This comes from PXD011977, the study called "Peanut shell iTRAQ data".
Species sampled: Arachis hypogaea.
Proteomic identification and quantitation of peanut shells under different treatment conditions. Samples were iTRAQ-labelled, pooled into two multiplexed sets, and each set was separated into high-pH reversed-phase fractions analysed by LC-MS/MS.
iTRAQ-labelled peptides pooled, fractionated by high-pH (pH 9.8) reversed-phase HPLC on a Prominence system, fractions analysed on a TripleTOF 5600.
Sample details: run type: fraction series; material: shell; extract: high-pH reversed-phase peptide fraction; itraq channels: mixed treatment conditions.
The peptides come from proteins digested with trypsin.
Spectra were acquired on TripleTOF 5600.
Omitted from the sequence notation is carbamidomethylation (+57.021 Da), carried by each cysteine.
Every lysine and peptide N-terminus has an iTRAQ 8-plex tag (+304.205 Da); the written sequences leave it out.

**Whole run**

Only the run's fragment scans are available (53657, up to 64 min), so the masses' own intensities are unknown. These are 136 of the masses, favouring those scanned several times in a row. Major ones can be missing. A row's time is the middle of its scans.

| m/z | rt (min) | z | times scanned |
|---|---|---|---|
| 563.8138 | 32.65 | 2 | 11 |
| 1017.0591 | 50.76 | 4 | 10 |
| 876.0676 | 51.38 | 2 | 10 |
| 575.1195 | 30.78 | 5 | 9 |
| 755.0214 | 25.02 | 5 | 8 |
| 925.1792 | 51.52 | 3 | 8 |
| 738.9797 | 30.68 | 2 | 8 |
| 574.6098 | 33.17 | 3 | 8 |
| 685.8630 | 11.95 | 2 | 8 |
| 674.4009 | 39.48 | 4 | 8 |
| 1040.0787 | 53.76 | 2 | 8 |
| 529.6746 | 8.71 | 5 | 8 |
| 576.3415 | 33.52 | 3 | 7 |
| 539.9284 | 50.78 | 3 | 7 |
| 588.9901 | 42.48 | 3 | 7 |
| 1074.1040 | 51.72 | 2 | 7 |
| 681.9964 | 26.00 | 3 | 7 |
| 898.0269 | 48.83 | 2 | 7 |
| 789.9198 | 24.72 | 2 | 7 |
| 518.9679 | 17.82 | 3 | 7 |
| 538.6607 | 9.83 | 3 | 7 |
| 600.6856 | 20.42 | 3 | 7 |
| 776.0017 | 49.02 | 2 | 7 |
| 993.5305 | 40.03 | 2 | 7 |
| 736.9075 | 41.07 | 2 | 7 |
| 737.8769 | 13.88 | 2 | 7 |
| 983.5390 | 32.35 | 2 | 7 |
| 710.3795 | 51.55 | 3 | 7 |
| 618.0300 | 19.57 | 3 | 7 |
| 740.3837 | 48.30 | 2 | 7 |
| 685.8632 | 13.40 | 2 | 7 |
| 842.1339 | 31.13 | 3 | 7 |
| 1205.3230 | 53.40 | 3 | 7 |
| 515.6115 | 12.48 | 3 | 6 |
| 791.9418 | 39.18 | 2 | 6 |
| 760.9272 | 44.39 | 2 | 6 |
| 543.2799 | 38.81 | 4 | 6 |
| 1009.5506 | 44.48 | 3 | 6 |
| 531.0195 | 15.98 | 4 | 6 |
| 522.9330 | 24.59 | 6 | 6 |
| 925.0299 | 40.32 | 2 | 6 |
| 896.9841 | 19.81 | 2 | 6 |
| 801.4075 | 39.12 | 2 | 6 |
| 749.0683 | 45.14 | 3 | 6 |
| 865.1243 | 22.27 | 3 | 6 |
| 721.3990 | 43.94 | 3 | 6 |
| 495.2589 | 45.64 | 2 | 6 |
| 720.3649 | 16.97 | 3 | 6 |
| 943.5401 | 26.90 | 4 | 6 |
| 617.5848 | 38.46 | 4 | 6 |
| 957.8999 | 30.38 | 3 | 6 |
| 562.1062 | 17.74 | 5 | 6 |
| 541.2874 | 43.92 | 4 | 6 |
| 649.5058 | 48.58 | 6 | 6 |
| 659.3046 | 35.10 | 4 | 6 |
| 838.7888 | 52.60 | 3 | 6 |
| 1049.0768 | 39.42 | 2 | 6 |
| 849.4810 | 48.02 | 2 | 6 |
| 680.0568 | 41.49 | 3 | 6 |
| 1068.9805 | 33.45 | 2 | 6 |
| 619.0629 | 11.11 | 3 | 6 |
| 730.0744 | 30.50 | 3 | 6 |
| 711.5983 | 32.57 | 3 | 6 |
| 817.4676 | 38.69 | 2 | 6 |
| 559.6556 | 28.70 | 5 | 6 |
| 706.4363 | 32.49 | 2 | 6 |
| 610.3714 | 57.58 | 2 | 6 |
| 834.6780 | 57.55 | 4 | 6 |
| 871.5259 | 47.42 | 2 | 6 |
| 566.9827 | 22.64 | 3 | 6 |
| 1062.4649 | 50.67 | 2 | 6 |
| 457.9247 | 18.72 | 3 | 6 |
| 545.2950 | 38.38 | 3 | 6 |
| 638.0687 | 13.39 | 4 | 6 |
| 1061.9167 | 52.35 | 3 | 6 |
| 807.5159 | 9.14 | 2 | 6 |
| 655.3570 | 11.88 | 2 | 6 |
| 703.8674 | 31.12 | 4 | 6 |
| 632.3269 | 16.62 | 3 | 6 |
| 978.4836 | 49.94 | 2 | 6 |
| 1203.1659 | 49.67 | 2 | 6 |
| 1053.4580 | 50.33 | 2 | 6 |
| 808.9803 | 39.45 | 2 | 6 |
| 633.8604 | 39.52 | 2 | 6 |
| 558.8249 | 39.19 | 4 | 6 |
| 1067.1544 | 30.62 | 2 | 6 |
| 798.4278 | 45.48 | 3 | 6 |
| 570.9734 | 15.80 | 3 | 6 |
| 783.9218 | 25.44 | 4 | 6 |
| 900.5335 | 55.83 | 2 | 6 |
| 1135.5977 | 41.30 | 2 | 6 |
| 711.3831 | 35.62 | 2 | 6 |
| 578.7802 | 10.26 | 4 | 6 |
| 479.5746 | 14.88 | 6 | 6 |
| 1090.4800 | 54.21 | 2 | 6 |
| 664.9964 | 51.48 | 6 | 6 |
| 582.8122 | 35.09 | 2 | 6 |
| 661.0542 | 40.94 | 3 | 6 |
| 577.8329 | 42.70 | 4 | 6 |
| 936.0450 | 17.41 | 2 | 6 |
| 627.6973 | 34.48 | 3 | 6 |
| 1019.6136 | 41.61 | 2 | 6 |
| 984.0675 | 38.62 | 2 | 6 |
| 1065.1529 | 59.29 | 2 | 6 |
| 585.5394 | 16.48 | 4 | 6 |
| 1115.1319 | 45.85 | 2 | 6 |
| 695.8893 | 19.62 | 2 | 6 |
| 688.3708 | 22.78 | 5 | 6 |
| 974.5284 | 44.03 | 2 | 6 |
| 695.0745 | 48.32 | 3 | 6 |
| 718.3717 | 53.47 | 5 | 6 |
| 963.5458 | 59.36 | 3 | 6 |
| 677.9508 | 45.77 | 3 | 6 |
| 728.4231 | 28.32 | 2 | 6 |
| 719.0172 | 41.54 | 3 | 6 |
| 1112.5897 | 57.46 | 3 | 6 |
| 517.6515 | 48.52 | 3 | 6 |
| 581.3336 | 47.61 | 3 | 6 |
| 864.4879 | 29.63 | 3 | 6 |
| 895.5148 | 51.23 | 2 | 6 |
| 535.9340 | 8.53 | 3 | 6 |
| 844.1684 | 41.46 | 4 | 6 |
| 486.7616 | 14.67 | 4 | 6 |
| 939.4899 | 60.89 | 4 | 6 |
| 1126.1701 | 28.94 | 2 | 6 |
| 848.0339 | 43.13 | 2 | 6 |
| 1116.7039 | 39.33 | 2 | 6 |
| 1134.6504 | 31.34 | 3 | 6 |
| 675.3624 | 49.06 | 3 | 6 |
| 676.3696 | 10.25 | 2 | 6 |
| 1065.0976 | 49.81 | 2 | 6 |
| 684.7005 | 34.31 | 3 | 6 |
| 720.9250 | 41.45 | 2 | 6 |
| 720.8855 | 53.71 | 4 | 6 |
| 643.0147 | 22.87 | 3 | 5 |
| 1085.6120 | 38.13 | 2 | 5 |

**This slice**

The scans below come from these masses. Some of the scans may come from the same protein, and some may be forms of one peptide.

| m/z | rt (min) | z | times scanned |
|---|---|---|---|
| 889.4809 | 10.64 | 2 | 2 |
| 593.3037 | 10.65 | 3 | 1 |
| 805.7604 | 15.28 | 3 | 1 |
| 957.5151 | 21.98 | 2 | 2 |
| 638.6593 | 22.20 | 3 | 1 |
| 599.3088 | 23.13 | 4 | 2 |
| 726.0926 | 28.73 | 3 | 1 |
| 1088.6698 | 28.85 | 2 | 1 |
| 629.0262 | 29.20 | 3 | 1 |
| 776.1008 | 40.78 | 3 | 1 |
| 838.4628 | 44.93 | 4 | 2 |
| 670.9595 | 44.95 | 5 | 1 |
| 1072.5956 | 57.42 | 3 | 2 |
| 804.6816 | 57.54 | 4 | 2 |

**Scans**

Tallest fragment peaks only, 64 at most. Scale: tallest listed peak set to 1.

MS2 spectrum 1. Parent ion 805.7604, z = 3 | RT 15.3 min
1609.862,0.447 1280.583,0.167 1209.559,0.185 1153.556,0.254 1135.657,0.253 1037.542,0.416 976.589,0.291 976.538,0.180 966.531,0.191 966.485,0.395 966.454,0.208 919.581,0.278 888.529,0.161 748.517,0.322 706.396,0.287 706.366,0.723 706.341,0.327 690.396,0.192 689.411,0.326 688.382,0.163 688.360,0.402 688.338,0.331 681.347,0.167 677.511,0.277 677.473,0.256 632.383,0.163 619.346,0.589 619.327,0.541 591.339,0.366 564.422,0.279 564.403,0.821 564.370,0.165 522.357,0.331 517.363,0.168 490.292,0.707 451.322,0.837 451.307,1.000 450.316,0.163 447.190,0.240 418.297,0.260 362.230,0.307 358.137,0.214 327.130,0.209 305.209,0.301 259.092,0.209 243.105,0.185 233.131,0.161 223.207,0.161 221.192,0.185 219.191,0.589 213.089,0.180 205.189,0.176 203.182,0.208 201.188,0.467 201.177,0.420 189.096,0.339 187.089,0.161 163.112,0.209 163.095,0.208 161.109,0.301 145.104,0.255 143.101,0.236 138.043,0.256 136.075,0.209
Explained peaks: y1+ = 451.322, y2+ = 564.403, y3+ = 677.473, y4+ = 748.517, y6+ = 919.581, y8+ = 1135.657, b1+ = 362.230, b3+ = 490.292, b4+ = 619.327, b5+ = 706.366, b7+ = 966.485, b10+ = 1209.559, b11+ = 1280.583, y11-NH3++ = 681.347, b5-H2O+ = 688.360, a4+ = 591.339, internal GNA = 243.105, immonium Y = 136.075, cleaved tag = 305.209
Candidates, best first:
* GGAESPYADGATDGNAIIK [0.99]

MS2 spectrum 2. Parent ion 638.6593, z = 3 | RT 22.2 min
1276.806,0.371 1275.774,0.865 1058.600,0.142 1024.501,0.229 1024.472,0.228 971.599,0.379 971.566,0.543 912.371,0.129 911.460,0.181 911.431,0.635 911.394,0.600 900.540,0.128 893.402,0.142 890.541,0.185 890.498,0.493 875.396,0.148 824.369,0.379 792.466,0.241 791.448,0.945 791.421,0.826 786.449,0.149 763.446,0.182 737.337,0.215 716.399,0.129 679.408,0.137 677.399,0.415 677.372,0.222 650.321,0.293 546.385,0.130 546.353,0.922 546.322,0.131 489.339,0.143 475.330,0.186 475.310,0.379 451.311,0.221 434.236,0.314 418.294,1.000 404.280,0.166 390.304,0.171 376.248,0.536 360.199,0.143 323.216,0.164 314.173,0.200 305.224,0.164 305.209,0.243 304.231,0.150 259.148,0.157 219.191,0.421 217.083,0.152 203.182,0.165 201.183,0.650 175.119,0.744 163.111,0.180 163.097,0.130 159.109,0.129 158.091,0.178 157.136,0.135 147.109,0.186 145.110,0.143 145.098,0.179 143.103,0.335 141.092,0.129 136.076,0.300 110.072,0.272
Explained peaks: y1+ = 175.119, y4+ = 434.236, y6+ = 650.321, y7+ = 737.337, y8+ = 824.369, y9+ = 911.394, y10+ = 1024.501, b1+ = 418.294, b2+ = 475.310, b3+ = 546.353, b4+ = 677.399, b5+ = 791.448, b6+ = 890.498, y1-NH3+ = 158.091, y9-H2O+ = 893.402, a1+ = 390.304, cleaved tag = 305.209
Candidates, best first:
* IGAMNVISSSSESATR [0.99]

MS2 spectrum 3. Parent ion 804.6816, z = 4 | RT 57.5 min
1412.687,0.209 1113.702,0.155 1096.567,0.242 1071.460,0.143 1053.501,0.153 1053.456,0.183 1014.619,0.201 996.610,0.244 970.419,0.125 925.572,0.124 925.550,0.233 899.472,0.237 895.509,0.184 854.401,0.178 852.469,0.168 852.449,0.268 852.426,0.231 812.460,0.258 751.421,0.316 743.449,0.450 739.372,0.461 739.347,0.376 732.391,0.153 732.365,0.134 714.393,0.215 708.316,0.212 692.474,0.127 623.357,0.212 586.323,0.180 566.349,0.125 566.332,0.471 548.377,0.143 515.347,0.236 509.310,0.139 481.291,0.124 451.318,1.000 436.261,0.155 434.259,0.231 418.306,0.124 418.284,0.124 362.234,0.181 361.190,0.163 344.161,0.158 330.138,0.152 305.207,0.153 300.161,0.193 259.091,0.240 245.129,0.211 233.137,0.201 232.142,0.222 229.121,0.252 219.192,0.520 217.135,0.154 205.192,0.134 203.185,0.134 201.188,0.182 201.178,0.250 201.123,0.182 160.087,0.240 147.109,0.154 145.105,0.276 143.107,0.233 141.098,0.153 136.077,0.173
Explained peaks: y1+ = 451.318, y2+ = 566.349, y3+ = 623.357, y4+ = 751.421, b1+ = 436.261, b4+ = 739.372, b5+ = 852.449, b7+ = 1096.567
Candidates, best first:
* MSTDIPFILDALQSSDVVEVQGDK [0.90]

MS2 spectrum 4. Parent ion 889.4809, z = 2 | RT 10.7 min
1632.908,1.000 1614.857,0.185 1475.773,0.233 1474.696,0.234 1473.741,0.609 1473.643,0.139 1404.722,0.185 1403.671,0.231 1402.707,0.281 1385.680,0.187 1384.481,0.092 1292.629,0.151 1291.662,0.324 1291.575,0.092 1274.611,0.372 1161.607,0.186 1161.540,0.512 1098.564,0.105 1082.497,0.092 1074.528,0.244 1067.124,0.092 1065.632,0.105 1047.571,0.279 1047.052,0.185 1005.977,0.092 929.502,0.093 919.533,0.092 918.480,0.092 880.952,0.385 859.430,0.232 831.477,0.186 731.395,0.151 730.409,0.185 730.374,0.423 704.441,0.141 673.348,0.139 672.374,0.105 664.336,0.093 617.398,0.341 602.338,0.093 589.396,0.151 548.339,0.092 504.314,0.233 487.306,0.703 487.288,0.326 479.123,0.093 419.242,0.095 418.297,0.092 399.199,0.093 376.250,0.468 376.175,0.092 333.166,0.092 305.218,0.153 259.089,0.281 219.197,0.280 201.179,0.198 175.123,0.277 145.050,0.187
Explained peaks: y1+ = 175.123, y4+ = 487.306, y5+ = 602.338, y7+ = 730.374, y8+ = 859.430, y10+ = 1074.528, y11+ = 1161.540, y12+ = 1274.611, y13+ = 1402.707, b1+ = 376.250, b2+ = 504.314, b3+ = 617.398, b4+ = 704.441, b6+ = 919.533, b10+ = 1291.662, b12+ = 1475.773, y13-NH3+ = 1385.680, b2-NH3+ = 487.288, a3+ = 589.396, parent-NH3++ = 880.952, cleaved tag = 305.218
Candidates, best first:
* AQLSQSEGADALQR [0.99]

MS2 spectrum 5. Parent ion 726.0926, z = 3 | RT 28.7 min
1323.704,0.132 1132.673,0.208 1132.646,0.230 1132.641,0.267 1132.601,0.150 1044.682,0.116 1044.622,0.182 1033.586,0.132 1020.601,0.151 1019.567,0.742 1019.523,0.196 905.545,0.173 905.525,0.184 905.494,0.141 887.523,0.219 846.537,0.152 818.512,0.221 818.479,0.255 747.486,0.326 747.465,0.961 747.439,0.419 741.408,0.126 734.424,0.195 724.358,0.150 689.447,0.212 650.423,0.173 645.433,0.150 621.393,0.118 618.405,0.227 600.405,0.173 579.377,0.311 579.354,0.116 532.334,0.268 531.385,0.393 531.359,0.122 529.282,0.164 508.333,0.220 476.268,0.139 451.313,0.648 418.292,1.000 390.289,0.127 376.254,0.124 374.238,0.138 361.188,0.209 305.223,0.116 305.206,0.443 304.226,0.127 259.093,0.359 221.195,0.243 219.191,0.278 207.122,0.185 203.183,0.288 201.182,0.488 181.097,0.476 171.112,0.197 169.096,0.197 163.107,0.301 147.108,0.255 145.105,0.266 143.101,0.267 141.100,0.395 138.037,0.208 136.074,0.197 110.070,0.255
Explained peaks: y1+ = 451.313, y2+ = 508.333, y3+ = 579.377, y4+ = 650.423, y5+ = 747.465, y5++ = 374.238, y6+ = 846.537, y8+ = 1044.622, y9++ = 579.354, b1+ = 418.292, b2+ = 531.385, b3+ = 618.405, b4+ = 689.447, b5+ = 818.479, b6+ = 905.525, b7+ = 1019.567, b8+ = 1132.646, b3-H2O+ = 600.405, b6-H2O+ = 887.523
Candidates, best first:
* ILSAESNLPTVPAAGK [0.99]

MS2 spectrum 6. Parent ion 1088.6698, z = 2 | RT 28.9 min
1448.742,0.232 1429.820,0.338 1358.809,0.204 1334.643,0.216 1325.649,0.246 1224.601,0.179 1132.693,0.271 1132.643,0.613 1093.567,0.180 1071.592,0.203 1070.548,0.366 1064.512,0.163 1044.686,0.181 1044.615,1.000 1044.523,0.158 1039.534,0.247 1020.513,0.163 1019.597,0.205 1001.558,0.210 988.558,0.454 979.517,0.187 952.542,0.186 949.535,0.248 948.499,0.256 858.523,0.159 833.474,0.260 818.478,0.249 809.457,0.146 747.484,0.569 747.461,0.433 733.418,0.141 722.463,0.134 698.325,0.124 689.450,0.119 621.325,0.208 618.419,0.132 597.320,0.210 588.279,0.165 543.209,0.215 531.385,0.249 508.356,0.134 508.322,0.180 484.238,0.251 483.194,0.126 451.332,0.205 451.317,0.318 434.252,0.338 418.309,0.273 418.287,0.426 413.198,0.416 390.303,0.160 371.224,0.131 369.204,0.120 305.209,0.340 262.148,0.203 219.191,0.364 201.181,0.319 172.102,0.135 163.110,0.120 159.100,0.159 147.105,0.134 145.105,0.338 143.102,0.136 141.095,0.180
Same neutral mass as scan 5, in a different charge state and at about the same time. Recurring here: scan 5's b2+, b3+, b4+, b5+, b8+, y1+, y5+ and y8+.
Explained peaks: y1+ = 451.317, y5+ = 747.461, y8+ = 1044.615, y11+ = 1358.809, b2+ = 531.385, b3+ = 618.419, b4+ = 689.450, b5+ = 818.478, b8+ = 1132.643, b11+ = 1429.820, b7-H2O+ = 1001.558, a1+ = 390.303
Candidates, best first:
* ILSAESNLPTVPAAGK [0.90]

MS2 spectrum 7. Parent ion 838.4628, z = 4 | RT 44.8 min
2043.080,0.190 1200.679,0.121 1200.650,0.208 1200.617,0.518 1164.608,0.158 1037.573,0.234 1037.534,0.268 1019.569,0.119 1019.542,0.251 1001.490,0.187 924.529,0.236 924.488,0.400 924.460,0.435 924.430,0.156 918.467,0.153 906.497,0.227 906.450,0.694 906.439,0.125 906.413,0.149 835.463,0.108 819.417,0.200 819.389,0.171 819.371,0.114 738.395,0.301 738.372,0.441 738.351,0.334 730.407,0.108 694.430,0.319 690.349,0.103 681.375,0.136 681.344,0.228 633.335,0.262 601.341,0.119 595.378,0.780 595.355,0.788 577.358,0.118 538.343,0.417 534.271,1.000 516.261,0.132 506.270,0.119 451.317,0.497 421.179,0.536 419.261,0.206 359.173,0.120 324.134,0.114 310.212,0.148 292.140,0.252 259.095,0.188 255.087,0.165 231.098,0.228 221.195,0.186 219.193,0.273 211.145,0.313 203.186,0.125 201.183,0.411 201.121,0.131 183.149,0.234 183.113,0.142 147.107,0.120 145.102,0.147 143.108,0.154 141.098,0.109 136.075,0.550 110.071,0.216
Explained peaks: y1+ = 451.317, y2+ = 538.343, y3+ = 595.378, y4+ = 694.430, y6+ = 924.529, b1+ = 419.261, b3+ = 681.344, b4+ = 738.372, b6+ = 924.460, b7+ = 1037.573, b8+ = 1200.617, b16+ = 2043.080, b19++ = 1164.608, y3-H2O+ = 577.358, y13-H2O++ = 835.463, b5-H2O+ = 819.417, b6-H2O+ = 906.450, b7-H2O+ = 1019.542, internal SI-H2O = 183.113, internal PL-CO = 183.149, internal SI = 201.121, internal PL = 211.145, internal TE = 231.098, internal PGH = 292.140, internal PLV = 310.212, internal PGHE = 421.179, internal PLVPGH = 601.341, internal PGHEIV = 633.335, immonium H = 110.071, immonium Y = 136.075
Candidates, best first:
* NDFGVSIYPLVPGHEIVGEVTEVGSK [0.99]

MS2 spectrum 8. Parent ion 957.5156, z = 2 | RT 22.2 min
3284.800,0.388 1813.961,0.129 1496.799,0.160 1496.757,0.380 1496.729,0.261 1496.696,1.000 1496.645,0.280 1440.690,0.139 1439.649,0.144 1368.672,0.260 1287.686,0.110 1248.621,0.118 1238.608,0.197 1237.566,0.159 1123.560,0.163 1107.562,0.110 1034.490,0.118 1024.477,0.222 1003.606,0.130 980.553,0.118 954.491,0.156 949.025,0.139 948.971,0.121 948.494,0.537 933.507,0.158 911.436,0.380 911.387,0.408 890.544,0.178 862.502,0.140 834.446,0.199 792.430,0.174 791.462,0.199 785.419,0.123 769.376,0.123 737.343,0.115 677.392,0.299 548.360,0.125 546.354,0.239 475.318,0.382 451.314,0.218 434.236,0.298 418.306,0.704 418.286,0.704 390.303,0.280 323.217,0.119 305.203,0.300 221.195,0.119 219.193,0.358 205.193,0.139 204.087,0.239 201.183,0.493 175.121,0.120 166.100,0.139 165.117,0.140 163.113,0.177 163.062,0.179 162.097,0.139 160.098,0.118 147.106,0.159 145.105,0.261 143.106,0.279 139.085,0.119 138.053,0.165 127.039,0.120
Same neutral mass as scan 2, at another charge and at about the same time. Recurring here: that scan's b2+, b3+, b4+, y1+, y4+ and y7+.
Explained peaks: y1+ = 175.121, y4+ = 434.236, y7+ = 737.343, y10+ = 1024.477, y11+ = 1123.560, y15+ = 1496.696, b2+ = 475.318, b3+ = 546.354, b4+ = 677.392, b7+ = 1003.606, a1+ = 390.303, parent-H2O++ = 948.494, parent-NH3++ = 948.971
Candidates, best first:
* IGAMNVISSSSESATR [0.99]

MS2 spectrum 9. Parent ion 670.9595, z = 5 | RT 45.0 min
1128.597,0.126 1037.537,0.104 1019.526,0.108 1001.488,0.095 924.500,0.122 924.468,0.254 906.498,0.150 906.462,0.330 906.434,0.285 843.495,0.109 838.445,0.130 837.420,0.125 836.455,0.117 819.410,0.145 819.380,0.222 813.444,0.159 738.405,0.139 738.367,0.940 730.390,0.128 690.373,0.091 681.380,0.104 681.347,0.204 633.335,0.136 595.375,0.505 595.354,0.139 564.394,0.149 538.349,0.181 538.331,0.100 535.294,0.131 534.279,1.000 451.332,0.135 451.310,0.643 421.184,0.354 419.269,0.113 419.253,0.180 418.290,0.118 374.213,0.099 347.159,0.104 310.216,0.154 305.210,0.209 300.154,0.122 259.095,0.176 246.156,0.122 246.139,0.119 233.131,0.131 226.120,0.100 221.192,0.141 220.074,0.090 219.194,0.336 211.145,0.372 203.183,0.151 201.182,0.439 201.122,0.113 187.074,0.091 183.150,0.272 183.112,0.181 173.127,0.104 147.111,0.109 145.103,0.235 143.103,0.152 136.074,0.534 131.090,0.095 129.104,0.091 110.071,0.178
The same neutral mass as scan 7, in a different charge state and at about the same time. Shared peaks include scan 7's b1+, b3+, b4+, b6+, y1+, y2+ and y3+.
Explained peaks: y1+ = 451.310, y2+ = 538.349, y3+ = 595.375, b1+ = 419.253, b2+ = 534.279, b3+ = 681.347, b4+ = 738.367, b6+ = 924.468, b6-H2O+ = 906.462, internal PGHEIV = 633.335, immonium H = 110.071, immonium Y = 136.074, cleaved tag = 305.210
Candidates, best first:
* NDFGVSIYPLVPGHEIVGEVTEVGSK [0.90]

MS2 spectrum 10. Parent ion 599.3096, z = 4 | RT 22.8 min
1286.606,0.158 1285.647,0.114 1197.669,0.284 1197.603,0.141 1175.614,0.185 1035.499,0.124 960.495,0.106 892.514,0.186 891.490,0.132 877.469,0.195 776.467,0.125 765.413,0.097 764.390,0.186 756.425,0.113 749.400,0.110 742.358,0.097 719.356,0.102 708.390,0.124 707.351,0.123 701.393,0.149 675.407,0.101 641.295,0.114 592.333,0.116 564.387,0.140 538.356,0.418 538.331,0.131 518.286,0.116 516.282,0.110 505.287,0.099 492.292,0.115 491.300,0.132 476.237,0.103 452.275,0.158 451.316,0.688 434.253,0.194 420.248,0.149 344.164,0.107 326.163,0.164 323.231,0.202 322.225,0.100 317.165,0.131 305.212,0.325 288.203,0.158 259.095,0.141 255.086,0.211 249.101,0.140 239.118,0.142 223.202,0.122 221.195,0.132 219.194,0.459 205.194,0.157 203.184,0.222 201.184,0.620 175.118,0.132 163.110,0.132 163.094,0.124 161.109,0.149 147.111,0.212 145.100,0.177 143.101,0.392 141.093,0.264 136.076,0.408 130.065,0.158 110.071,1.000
Explained peaks: y1+ = 451.316, y2+ = 538.356, y3+ = 675.407, y4+ = 776.467, y5+ = 891.490, y7+ = 1175.614, b1+ = 491.300, b2+ = 592.333, b4+ = 764.390, b5+ = 877.469, y8-H2O+ = 1285.647, b6-H2O+ = 960.495, immonium H = 110.071, cleaved tag = 305.212
Candidates, best first:
* WTDGLTLQHFDTHSK [0.99]

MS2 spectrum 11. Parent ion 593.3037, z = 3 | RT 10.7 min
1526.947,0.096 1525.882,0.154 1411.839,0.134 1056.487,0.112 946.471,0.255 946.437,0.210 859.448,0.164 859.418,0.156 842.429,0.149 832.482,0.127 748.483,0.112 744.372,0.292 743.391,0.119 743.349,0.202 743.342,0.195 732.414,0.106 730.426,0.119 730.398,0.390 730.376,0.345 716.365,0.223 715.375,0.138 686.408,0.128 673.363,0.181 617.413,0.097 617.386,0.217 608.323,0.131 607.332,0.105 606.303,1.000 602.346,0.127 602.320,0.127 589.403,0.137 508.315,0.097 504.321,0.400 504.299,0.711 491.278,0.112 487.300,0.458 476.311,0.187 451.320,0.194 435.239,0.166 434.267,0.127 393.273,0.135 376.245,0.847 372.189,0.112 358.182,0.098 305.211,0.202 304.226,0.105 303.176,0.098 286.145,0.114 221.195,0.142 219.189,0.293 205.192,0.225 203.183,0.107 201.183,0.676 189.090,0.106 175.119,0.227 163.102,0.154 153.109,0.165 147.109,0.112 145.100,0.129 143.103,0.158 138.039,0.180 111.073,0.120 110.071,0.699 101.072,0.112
The same neutral mass as scan 4, at another charge and at about the same time. The peaks in common include scan 4's b1+, b3+, y1+, y4+, y7+ and y8+.
Explained peaks: y1+ = 175.119, y2+ = 303.176, y4+ = 487.300, y5+ = 602.320, y6+ = 673.363, y7+ = 730.376, y8+ = 859.418, y9+ = 946.471, b1+ = 376.245, b2+ = 504.299, b3+ = 617.386, b5+ = 832.482, y2-NH3+ = 286.145, y10-H2O+ = 1056.487, b4-H2O+ = 686.408, a2+ = 476.311, a3+ = 589.403, cleaved tag = 305.211
Candidates, best first:
* AQLSQSEGADALQR [0.99]

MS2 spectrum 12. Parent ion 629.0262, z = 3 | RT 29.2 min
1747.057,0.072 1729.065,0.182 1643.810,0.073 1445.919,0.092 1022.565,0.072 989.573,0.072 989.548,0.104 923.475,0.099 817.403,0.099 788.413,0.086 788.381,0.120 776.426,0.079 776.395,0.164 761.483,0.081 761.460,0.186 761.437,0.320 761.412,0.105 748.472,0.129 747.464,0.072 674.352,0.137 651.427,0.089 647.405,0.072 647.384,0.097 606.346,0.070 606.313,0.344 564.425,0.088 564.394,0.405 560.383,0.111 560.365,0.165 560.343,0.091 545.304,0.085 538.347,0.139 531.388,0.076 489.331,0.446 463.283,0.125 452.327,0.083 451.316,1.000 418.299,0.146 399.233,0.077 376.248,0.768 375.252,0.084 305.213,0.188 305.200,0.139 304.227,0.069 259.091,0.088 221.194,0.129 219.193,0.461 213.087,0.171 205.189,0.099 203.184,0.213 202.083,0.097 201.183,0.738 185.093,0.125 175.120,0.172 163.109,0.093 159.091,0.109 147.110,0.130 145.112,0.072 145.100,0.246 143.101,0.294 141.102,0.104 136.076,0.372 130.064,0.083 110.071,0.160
Explained peaks: y1+ = 451.316, y2+ = 564.394, b1+ = 376.248, b2+ = 489.331, b3+ = 560.365, b4+ = 647.405, b5+ = 761.437, b7+ = 989.548
Candidates, best first:
* AIASNIDANFLK [0.99]

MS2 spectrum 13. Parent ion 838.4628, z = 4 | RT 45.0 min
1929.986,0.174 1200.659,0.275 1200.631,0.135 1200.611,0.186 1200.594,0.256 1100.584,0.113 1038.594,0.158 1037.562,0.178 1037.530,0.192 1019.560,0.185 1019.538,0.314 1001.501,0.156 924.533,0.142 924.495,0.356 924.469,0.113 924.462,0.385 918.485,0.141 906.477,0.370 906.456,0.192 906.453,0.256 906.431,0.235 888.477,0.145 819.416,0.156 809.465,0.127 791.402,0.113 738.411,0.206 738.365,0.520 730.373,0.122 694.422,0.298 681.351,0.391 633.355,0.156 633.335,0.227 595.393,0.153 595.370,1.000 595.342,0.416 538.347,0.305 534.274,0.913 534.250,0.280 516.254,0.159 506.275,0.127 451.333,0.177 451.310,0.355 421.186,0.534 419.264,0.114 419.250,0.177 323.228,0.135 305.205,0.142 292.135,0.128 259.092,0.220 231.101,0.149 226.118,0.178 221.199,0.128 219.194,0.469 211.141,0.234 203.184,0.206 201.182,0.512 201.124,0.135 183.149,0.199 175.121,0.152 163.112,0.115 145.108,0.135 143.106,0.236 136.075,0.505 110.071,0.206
The same precursor as scan 7 and at about the same time. Shared peaks include scan 7's b6+, b7+, b8+, y1+, y2+, y3+, y4+ and y6+.
Explained peaks: y1+ = 451.310, y2+ = 538.347, y3+ = 595.370, y4+ = 694.422, y6+ = 924.533, b1+ = 419.250, b2+ = 534.274, b3+ = 681.351, b4+ = 738.365, b6+ = 924.469, b7+ = 1037.562, b8+ = 1200.611, b15+ = 1929.986, b5-H2O+ = 819.416, b6-H2O+ = 906.456, b7-H2O+ = 1019.538, a2+ = 506.275, internal PGHEIV = 633.335, immonium H = 110.071, immonium Y = 136.075
Candidates, best first:
* NDFGVSIYPLVPGHEIVGEVTEVGSK [0.90]

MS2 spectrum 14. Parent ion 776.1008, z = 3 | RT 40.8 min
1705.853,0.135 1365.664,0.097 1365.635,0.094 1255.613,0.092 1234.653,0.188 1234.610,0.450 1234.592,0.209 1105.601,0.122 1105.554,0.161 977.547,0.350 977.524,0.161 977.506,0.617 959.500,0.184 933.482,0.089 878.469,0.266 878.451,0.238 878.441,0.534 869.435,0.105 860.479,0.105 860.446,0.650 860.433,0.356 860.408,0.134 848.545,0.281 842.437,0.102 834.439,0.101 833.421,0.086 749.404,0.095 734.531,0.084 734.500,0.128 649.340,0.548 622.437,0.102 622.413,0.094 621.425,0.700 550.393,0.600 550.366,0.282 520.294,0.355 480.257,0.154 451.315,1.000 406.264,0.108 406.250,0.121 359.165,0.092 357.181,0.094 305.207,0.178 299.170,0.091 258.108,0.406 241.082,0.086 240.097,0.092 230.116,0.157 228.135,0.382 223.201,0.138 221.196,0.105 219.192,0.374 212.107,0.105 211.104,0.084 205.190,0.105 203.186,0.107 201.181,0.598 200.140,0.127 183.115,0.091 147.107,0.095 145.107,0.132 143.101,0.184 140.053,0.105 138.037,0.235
Explained peaks: y1+ = 451.315, y2+ = 550.393, y3+ = 621.425, y4+ = 734.500, y5+ = 848.545, b1+ = 406.264, b2+ = 520.294, b3+ = 649.340, b5+ = 878.451, b6+ = 977.524, b7+ = 1105.554, b8+ = 1234.610, b9+ = 1365.664, b12+ = 1705.853, b5-H2O+ = 860.446, b6-H2O+ = 959.500, internal NLA = 299.170
Candidates, best first:
* TNEQTVQEMLNLAVK [0.99]

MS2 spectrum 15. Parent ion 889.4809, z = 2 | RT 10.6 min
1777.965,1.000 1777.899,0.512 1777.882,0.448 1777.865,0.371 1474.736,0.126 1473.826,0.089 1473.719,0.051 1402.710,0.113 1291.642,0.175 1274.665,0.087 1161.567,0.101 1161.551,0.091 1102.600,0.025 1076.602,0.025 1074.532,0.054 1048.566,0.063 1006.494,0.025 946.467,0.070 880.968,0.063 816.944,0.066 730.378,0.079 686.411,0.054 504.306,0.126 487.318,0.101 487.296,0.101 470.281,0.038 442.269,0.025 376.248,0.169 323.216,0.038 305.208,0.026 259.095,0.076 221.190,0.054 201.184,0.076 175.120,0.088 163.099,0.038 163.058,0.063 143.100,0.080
Same precursor as scan 4 and at about the same time. Shared peaks include scan 4's b2+, b10+, y1+, y4+, y7+, y10+, y11+ and y13+.
Explained peaks: y1+ = 175.120, y4+ = 487.296, y7+ = 730.378, y9+ = 946.467, y10+ = 1074.532, y11+ = 1161.551, y13+ = 1402.710, b1+ = 376.248, b2+ = 504.306, b7+ = 1048.566, b10+ = 1291.642, y4-NH3+ = 470.281, b4-H2O+ = 686.411, parent-NH3++ = 880.968
Candidates, best first:
* AQLSQSEGADALQR [0.99]

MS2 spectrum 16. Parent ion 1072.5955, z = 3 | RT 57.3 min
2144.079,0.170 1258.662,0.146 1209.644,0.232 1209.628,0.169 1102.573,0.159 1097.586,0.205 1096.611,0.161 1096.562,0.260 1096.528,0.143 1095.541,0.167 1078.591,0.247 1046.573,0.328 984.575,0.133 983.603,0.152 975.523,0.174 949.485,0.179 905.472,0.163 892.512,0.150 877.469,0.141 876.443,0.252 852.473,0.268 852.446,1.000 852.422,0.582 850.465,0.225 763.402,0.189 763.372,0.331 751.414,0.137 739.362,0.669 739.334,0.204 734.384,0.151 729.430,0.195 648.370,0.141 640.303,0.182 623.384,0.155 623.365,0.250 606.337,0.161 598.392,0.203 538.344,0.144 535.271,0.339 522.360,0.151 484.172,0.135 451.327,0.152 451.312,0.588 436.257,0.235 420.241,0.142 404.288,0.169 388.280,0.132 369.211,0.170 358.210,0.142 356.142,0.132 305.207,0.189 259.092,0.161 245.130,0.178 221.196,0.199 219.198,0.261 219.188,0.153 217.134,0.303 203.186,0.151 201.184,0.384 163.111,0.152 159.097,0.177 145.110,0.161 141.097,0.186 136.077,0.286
Same neutral mass as scan 3, in a different charge state and at about the same time. Shared peaks include that scan's b1+, b4+, b5+, b7+, y1+, y3+ and y4+.
Explained peaks: y1+ = 451.312, y3+ = 623.365, y4+ = 751.414, y7+ = 1078.591, b1+ = 436.257, b4+ = 739.362, b5+ = 852.446, b6+ = 949.485, b7+ = 1096.562, b8+ = 1209.644, y3-NH3+ = 606.337, y4-NH3+ = 734.384, internal IPF = 358.210
Candidates, best first:
* MSTDIPFILDALQSSDVVEVQGDK [0.90]

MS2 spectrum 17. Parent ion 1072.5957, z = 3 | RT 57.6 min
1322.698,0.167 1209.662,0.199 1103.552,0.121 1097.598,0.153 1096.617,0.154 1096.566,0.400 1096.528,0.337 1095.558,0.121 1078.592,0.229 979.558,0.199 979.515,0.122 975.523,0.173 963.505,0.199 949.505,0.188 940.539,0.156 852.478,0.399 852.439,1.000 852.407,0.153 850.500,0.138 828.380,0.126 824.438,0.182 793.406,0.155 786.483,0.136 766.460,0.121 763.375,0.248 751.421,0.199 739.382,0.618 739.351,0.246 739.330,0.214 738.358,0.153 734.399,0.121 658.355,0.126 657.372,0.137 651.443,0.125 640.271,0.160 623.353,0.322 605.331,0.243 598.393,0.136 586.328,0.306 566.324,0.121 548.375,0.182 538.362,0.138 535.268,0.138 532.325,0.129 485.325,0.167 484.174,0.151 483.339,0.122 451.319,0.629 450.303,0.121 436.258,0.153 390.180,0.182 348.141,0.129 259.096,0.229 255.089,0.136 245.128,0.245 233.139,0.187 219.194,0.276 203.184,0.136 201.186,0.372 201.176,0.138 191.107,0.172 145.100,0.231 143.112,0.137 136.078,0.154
Same precursor as scan 16 and at about the same time. Recurring here: that scan's b4+, b5+, b6+, b7+, b8+, y1+, y4+ and y7+.
Explained peaks: y1+ = 451.319, y4+ = 751.421, y5+ = 850.500, y7+ = 1078.592, b1+ = 436.258, b4+ = 739.351, b5+ = 852.439, b6+ = 949.505, b7+ = 1096.566, b8+ = 1209.662, y4-NH3+ = 734.399, internal PFILD = 586.328
Candidates, best first:
* MSTDIPFILDALQSSDVVEVQGDK [0.90]

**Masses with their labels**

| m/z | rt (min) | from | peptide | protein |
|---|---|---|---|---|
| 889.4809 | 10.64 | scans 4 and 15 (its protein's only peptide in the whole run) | AQLSQSEGADALQR | 3-hydroxybutyryl-CoA dehydrogenase (A0A445A3D5) (rests on one peptide) |
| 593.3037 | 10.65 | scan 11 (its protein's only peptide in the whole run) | AQLSQSEGADALQR | 3-hydroxybutyryl-CoA dehydrogenase (A0A445A3D5) (rests on one peptide) |
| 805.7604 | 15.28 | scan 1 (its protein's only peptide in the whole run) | GGAESPYADGATDGNAIIK | Pantothenate kinase 2 (A0A444X7N7) (rests on one peptide) |
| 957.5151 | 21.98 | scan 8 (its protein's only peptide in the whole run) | IGAMNVISSSSESATR | Aspartate aminotransferase (A0A445CWF5) (rests on one peptide) |
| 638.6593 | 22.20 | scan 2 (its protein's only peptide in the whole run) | IGAMNVISSSSESATR | Aspartate aminotransferase (A0A445CWF5) (rests on one peptide) |
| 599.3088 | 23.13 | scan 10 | WTDGLTLQHFDTHSK | MPN domain-containing protein (A0A445BC64) |
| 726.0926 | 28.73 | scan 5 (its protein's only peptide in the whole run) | ILSAESNLPTVPAAGK | Serine/threonine-protein phosphatase 6 regulatory subunit (A0A445A9Y5) (rests on one peptide) |
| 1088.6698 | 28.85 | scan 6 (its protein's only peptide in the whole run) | ILSAESNLPTVPAAGK | Serine/threonine-protein phosphatase 6 regulatory subunit (A0A445A9Y5) (rests on one peptide) |
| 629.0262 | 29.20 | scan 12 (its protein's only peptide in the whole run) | AIASNIDANFLK | AAA+ ATPase domain-containing protein (A0A445CK35) (rests on one peptide) |
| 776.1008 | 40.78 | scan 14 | TNEQTVQEMLNLAVK | MPN domain-containing protein (A0A445BC64) |
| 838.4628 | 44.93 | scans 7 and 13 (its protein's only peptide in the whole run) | NDFGVSIYPLVPGHEIVGEVTEVGSK | mannitol dehydrogenase (A0A444WW01) (rests on one peptide) |
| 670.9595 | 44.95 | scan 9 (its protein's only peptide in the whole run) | NDFGVSIYPLVPGHEIVGEVTEVGSK | mannitol dehydrogenase (A0A444WW01) (rests on one peptide) |
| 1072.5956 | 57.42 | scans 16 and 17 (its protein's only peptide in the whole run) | MSTDIPFILDALQSSDVVEVQGDK | HTH La-type RNA-binding domain-containing protein (A0A445C499) (rests on one peptide) |
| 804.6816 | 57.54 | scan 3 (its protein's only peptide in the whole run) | MSTDIPFILDALQSSDVVEVQGDK | HTH La-type RNA-binding domain-containing protein (A0A445C499) (rests on one peptide) |

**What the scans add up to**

- Scans 10 and 14: 2 peptides of MPN domain-containing protein (Ahy_A10g051264, A0A445BC64). These scans cover residues 246-275 of its 330 residues.